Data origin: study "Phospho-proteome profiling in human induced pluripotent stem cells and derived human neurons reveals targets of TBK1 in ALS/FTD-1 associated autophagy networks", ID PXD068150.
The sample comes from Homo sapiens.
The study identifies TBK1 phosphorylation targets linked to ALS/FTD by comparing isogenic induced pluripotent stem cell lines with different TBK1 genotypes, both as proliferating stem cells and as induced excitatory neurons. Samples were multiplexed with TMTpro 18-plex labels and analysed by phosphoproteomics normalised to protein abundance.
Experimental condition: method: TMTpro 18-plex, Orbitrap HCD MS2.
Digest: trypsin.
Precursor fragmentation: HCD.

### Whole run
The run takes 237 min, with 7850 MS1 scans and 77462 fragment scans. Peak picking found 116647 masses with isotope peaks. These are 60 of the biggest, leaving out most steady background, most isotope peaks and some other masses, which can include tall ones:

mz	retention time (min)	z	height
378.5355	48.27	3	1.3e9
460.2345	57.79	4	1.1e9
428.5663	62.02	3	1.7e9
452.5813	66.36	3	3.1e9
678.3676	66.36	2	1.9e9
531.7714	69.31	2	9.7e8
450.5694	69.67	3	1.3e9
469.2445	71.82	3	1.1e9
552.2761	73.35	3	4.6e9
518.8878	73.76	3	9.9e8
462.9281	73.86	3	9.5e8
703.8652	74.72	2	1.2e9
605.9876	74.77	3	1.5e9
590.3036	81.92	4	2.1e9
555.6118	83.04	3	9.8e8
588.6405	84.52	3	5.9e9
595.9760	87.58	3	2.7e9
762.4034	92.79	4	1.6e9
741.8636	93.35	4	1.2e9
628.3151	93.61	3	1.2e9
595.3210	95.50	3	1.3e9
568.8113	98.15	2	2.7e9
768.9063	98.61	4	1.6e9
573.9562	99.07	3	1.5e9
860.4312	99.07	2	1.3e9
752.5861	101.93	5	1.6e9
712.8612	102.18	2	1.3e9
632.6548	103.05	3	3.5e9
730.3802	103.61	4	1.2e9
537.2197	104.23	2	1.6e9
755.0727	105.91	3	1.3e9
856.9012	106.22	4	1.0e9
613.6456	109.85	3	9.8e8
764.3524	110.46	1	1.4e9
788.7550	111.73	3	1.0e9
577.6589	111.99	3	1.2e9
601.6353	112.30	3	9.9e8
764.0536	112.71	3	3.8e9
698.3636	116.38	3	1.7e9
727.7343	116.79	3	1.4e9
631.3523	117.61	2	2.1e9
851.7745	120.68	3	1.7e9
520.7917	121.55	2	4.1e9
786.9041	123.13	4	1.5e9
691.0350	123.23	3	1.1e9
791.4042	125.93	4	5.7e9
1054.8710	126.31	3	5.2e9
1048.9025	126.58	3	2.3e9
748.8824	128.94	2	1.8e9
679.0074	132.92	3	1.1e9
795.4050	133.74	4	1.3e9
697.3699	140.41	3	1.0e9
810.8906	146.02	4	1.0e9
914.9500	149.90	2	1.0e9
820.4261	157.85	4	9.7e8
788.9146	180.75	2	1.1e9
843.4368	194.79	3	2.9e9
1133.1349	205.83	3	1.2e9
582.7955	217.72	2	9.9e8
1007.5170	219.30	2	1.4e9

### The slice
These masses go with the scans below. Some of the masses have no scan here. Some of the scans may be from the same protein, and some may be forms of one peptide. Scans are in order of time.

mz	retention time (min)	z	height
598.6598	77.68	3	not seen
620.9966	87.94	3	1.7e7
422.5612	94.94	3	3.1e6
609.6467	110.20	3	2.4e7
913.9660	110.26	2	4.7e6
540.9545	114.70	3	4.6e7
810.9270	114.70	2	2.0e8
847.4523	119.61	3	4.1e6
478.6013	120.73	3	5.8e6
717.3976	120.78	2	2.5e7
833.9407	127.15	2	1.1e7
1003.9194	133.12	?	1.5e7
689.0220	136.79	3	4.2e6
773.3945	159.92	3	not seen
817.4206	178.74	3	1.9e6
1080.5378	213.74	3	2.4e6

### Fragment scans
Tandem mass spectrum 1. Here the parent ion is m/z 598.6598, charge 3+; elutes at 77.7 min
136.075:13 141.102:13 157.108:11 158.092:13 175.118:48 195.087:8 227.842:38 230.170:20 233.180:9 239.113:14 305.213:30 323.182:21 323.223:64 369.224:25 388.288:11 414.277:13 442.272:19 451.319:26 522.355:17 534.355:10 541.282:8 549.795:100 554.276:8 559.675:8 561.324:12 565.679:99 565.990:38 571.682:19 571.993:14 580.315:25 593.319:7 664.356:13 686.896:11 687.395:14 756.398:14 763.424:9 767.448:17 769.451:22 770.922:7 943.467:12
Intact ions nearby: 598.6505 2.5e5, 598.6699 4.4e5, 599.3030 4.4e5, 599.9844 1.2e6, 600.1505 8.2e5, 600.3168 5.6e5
Hits:
  [TMTpro]-NSSAVEQDHAK[TMTpro] (probable)
Peaks accounted for: 305.213 intact tag, 451.319 y1, 522.355 y2, 593.319 b3, 664.356 b4, 763.424 b5

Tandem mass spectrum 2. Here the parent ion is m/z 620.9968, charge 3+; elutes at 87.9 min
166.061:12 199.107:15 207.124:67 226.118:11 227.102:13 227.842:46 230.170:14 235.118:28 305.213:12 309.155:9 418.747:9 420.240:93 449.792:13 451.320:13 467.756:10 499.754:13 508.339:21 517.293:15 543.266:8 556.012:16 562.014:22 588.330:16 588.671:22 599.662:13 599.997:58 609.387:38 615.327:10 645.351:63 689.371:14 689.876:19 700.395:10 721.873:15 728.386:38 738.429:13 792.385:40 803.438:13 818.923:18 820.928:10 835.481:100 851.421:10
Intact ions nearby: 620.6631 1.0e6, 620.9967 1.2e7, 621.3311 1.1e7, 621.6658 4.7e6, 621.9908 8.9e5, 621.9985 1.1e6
Hits:
  [TMTpro]-DPAGM[Oxidation]PHPETGK[TMTpro] (secure)
Peaks accounted for: 199.107 internal PE-CO, 207.124 internal PH-CO, 226.118 internal PAG, 227.102 internal PE, 235.118 internal PH, 305.213 intact tag, 420.240 b1, 451.320 y1, 508.339 y2, 517.293 b2, 588.330 b3, 599.662 precursor-CH4SO^3+, 609.387 y3, 645.351 b4, 728.386 b5-CH4SO, 738.429 y4, 792.385 b5, 835.481 y5

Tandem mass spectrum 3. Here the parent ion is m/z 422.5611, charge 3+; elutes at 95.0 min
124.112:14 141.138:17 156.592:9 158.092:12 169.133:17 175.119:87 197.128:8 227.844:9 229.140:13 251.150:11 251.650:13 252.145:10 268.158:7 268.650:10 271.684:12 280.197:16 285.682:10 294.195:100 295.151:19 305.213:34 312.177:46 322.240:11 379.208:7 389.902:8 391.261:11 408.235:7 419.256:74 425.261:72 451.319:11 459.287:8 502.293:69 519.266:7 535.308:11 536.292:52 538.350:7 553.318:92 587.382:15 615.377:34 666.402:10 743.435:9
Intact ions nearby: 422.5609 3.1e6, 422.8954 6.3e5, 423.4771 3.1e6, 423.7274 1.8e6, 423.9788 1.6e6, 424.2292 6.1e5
Hits:
  [TMTpro]-NT[Phospho]LQLHR (secure)
Peaks accounted for: 156.592 y2^2+, 158.092 y1-NH3, 175.119 y1, 251.150 internal LH, 268.650 y4-NH3^2+, 295.151 y2-NH3, 305.213 intact tag, 312.177 y2, 379.208 internal QLH, 389.902 precursor-H3PO4^3+, 391.261 a1, 408.235 y3-NH3, 419.256 b1, 425.261 y3, 502.293 b2-H3PO4, 535.308 y4-H2O, 536.292 y4-NH3, 553.318 y4, 615.377 b3-H3PO4, 666.402 y5, 743.435 b4-H3PO4

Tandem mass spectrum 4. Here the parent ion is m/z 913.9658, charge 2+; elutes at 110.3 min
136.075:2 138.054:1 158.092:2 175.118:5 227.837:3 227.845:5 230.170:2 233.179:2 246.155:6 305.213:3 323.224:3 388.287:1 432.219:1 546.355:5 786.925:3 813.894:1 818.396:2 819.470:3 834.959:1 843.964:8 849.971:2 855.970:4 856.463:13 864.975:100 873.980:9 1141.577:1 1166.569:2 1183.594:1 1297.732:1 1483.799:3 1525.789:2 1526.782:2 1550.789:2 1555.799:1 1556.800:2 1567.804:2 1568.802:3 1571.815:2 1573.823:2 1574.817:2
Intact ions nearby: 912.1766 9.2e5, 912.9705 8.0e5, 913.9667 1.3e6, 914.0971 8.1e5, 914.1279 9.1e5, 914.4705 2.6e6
Hits:
  [Acetyl]-AK[TMTpro]PC[Carbamidomethyl]GVRLS[Phospho]GEAR (probable)
Peaks accounted for: 158.092 y1-NH3, 175.118 y1, 246.155 y2, 305.213 intact tag, 432.219 y4, 546.355 b2, 818.396 b12-NH3^2+, 864.975 precursor-H3PO4^2+, 1183.594 y11-H3PO4, 1297.732 b9-H3PO4, 1483.799 b11-H3PO4

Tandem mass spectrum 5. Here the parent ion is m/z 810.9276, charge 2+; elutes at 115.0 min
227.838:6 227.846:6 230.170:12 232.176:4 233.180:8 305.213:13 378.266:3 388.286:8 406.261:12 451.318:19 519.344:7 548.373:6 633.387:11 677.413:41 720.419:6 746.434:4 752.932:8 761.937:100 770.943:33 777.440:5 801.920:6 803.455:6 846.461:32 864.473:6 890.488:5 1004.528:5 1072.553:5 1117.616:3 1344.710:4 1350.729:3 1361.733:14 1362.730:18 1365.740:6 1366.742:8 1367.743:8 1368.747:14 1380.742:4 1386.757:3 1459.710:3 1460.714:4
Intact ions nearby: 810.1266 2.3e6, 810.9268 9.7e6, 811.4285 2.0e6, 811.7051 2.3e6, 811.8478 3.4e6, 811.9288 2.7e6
Hits:
  [TMTpro]-TLNSGS[Phospho]PEK[TMTpro] (secure)
Peaks accounted for: 305.213 intact tag, 378.266 a1, 406.261 b1, 451.318 y1, 519.344 b2, 633.387 b3, 677.413 y3, 720.419 b4, 746.434 y4-H3PO4, 761.937 precursor-H3PO4^2+, 777.440 b5, 801.920 precursor-H2O^2+, 803.455 y5-H3PO4, 846.461 b6-H3PO4, 890.488 y6-H3PO4, 1004.528 y7-H3PO4, 1072.553 b8-H3PO4, 1117.616 y8-H3PO4

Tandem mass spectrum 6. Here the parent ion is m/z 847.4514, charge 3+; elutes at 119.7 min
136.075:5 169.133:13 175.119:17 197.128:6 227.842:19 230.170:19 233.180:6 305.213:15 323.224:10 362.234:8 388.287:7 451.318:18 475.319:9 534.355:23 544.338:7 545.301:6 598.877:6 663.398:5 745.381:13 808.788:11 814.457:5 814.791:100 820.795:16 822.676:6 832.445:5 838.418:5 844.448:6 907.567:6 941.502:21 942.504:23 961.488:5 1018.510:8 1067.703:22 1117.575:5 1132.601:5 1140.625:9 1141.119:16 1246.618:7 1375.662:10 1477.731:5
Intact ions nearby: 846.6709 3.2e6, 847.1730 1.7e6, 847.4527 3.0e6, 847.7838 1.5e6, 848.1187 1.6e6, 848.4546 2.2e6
Hits:
  [TMTpro]-GIS[Phospho]SSNEGVEEPSK[TMTpro]K[TMTpro] (favoured)
  [TMTpro]-GISS[Phospho]SNEGVEEPSK[TMTpro]K[TMTpro] (outside chance)
  [TMTpro]-GISSS[Phospho]NEGVEEPSK[TMTpro]K[TMTpro] (outside chance)
The site of the modification is ambiguous.
Fragments explained for the first candidate: 305.213 intact tag, 362.234 b1, 451.318 y1, 475.319 b2, 534.355 y4^2+, 544.338 b3-H3PO4, 598.877 y5^2+, 663.398 y6^2+, 814.791 precursor-H3PO4^3+, 832.445 b6-H3PO4, 941.502 y12-NH3^2+, 961.488 b7-H3PO4, 1018.510 b8-H3PO4, 1067.703 y4, 1117.575 b9-H3PO4, 1246.618 b10-H3PO4, 1375.662 b11-H3PO4

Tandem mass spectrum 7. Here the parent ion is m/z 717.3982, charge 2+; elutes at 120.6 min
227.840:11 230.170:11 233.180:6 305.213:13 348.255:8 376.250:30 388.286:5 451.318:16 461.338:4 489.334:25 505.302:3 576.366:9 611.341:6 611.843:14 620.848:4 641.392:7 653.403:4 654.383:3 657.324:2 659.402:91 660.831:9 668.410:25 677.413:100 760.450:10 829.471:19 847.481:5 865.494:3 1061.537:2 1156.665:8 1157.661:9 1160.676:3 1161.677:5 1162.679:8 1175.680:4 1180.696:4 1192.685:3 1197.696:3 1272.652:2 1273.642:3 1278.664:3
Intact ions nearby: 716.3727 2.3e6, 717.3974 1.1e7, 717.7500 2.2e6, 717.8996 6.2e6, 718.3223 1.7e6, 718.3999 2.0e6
Hits:
  [TMTpro]-AIST[Phospho]PEK[TMTpro] (secure)
Peaks accounted for: 305.213 intact tag, 348.255 a1, 376.250 b1, 451.318 y1, 461.338 a2, 489.334 b2, 576.366 b3, 659.402 b4-H3PO4, 668.410 precursor-H3PO4^2+, 677.413 y3, 760.450 y4-H3PO4, 847.481 y5-H3PO4

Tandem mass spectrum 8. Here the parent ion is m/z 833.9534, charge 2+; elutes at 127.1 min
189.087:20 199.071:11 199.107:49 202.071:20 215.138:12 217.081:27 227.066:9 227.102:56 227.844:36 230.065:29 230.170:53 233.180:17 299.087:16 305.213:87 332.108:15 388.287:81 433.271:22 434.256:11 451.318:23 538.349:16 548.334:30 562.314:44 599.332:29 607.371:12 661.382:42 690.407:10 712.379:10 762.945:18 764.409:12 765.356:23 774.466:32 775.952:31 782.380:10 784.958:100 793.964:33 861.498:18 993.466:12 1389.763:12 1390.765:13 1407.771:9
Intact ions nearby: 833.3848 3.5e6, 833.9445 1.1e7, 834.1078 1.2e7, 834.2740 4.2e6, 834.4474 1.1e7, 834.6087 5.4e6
Hits:
  [TMTpro]-QEVISTS[Phospho]SK[TMTpro] (favoured)
  [TMTpro]-QEVIST[Phospho]SSK[TMTpro] (outside chance)
The site of the modification is ambiguous.
Fragments explained for the first candidate: 305.213 intact tag, 433.271 b1, 451.318 y1, 538.349 y2, 562.314 b2, 607.371 y3-H3PO4, 661.382 b3, 774.466 b4, 784.958 precursor-H3PO4^2+, 861.498 b5

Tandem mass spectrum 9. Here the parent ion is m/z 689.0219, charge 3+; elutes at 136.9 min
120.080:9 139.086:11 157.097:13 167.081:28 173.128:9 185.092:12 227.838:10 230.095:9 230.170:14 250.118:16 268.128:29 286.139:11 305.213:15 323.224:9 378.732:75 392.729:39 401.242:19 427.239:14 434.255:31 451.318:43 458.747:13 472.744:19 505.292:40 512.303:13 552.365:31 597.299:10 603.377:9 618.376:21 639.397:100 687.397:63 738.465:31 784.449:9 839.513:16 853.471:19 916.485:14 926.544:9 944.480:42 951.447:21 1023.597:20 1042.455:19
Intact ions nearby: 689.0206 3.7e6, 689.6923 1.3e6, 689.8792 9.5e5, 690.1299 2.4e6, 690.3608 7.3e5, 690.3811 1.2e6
Hits:
  [TMTpro]-EALS[Phospho]PC[Carbamidomethyl]PSTVSTK[TMTpro] (secure)
Peaks accounted for: 157.097 internal PS-CO, 167.081 internal PS-H2O, 185.092 internal PS, 268.128 internal PST-H2O, 286.139 internal PST, 305.213 intact tag, 434.255 b1, 451.318 y1, 505.292 b2, 512.303 y7^2+, 552.365 y2, 618.376 b3, 639.397 y3, 687.397 b4-H3PO4, 738.465 y4, 784.449 b5-H3PO4, 839.513 y5, 926.544 y6, 944.480 b6-H3PO4, 1023.597 y7, 1042.455 b6

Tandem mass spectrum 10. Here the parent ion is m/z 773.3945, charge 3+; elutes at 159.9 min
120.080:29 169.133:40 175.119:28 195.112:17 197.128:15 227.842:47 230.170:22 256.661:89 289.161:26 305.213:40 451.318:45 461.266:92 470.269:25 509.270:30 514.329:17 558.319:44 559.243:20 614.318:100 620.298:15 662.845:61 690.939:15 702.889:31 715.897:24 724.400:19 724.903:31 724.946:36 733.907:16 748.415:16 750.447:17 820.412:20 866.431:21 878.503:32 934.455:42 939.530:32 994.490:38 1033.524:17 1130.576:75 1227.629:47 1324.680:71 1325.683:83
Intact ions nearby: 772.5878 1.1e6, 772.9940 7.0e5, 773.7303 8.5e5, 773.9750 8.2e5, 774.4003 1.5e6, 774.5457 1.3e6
Hits:
  [TMTpro]-SS[Phospho]PPLQPPPVNSLTTENR (favoured)
  [TMTpro]-S[Phospho]SPPLQPPPVNSLTTENR (outside chance)
The site of the modification is ambiguous.
Fragments explained for the first candidate: 169.133 internal PV-CO, 175.119 y1, 195.112 internal PP, 197.128 internal PV, 289.161 y2, 305.213 intact tag, 461.266 b2-H3PO4, 558.319 b3-H3PO4, 559.243 b2, 614.318 y11^2+, 620.298 y5, 662.845 y12^2+, 820.412 y7, 866.431 b5, 934.455 y8, 994.490 b6, 1033.524 y9, 1130.576 y10, 1227.629 y11, 1324.680 y12, 1325.683 y12 M+1

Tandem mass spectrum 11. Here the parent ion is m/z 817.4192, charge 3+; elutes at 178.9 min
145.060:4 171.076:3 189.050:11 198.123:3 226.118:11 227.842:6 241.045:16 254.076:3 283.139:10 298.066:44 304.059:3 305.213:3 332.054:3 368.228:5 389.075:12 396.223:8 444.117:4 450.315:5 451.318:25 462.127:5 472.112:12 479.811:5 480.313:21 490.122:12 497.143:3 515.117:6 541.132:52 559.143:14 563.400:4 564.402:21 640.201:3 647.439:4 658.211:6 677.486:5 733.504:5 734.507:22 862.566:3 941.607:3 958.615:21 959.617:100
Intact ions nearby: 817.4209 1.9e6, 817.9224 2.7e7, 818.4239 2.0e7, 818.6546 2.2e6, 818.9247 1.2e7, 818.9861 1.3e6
Hits:
  [TMTpro]-HTVLYIS[Phospho]PPPEDLLDNSR (outside chance)
  [TMTpro]-HTVLY[Phospho]ISPPPEDLLDNSR (outside chance)
  [TMTpro]-HSDYEELLLANT[Phospho]AAHIIR (outside chance)
  [TMTpro]-HTVLYISPPPEDLLDNS[Phospho]R (outside chance)
Fragments explained for the first candidate: 305.213 intact tag

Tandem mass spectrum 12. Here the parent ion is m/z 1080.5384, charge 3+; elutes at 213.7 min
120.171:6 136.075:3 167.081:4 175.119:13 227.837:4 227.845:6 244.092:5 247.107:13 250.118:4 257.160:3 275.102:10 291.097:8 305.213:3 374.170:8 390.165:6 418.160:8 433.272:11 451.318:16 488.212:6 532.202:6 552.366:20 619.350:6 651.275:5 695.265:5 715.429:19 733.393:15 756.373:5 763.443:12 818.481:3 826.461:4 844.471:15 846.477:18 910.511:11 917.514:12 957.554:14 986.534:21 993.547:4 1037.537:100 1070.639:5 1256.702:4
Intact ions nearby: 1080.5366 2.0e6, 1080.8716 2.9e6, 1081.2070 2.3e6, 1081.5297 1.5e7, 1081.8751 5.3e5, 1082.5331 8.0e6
Hits:
  [TMTpro]-QWNLAS[Phospho]PSEETLNEGEILEYTK[TMTpro] (probable)
Peaks accounted for: 136.075 Imm-Y, 244.092 internal NE, 305.213 intact tag, 433.272 b1, 451.318 y1, 552.366 y2, 619.350 b2, 715.429 y3, 733.393 b3, 818.481 a4, 826.461 y4-H2O, 844.471 y4, 846.477 b4, 917.514 b5, 957.554 y5, 986.534 b6-H3PO4, 1070.639 y6, 1256.702 y8

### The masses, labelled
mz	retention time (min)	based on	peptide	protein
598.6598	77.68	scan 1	[TMTpro]-NSSAVEQDHAK[TMTpro]	CDKN2AIP
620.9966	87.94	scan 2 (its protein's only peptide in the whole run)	[TMTpro]-DPAGM[Oxidation]PHPETGK[TMTpro]	PAPSS1 (rests on one peptide)
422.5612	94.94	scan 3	[TMTpro]-NT[Phospho]LQLHR	RPL15
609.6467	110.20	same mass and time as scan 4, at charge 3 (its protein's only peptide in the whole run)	[Acetyl]-AK[TMTpro]PC[Carbamidomethyl]GVRLS[Phospho]GEAR	PSME2 (rests on one peptide)
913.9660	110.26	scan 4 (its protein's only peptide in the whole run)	[Acetyl]-AK[TMTpro]PC[Carbamidomethyl]GVRLS[Phospho]GEAR	PSME2 (rests on one peptide)
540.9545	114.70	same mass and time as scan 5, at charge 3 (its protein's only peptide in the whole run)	[TMTpro]-TLNSGS[Phospho]PEK[TMTpro]	NCAPD3 (rests on one peptide)
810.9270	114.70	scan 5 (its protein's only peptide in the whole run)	[TMTpro]-TLNSGS[Phospho]PEK[TMTpro]	NCAPD3 (rests on one peptide)
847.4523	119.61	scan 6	[TMTpro]-GIS[Phospho]SSNEGVEEPSK[TMTpro]K[TMTpro] (site uncertain)	CDKN2AIP
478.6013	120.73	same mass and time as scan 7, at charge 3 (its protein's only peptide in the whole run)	[TMTpro]-AIST[Phospho]PEK[TMTpro]	NCAPD3 (rests on one peptide)
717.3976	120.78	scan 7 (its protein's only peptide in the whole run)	[TMTpro]-AIST[Phospho]PEK[TMTpro]	NCAPD3 (rests on one peptide)
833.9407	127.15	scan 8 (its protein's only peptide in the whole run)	[TMTpro]-QEVISTS[Phospho]SK[TMTpro] (site uncertain)	RACK1 (rests on one peptide)
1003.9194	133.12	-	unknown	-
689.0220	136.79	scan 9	[TMTpro]-EALS[Phospho]PC[Carbamidomethyl]PSTVSTK[TMTpro]	CAMSAP2
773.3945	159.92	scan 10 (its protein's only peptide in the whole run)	[TMTpro]-SS[Phospho]PPLQPPPVNSLTTENR (site uncertain)	CYLD (rests on one peptide)
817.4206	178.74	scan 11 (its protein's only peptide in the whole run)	[TMTpro]-HTVLYIS[Phospho]PPPEDLLDNSR (only a guess)	NFAT5, if the peptide is right (rests on one peptide)
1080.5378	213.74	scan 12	[TMTpro]-QWNLAS[Phospho]PSEETLNEGEILEYTK[TMTpro]	CAMSAP2

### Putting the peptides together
- Scans 1 and 6: 2 peptides of CDKN2A-interacting protein (CDKN2AIP, Q9NXV6). These scans cover residues 129-143 and 150-160 of its 580 residues.
- Scans 5 and 7: 2 peptides of Condensin-2 complex subunit D3 (NCAPD3, P42695). These scans cover residues 1379-1387 and 1412-1418 of its 1498 residues.
- Scans 9 and 12: 2 peptides of Calmodulin-regulated spectrin-associated protein 2 (CAMSAP2, Q08AD1). These scans cover residues 670-682 and 872-893 of its 1489 residues.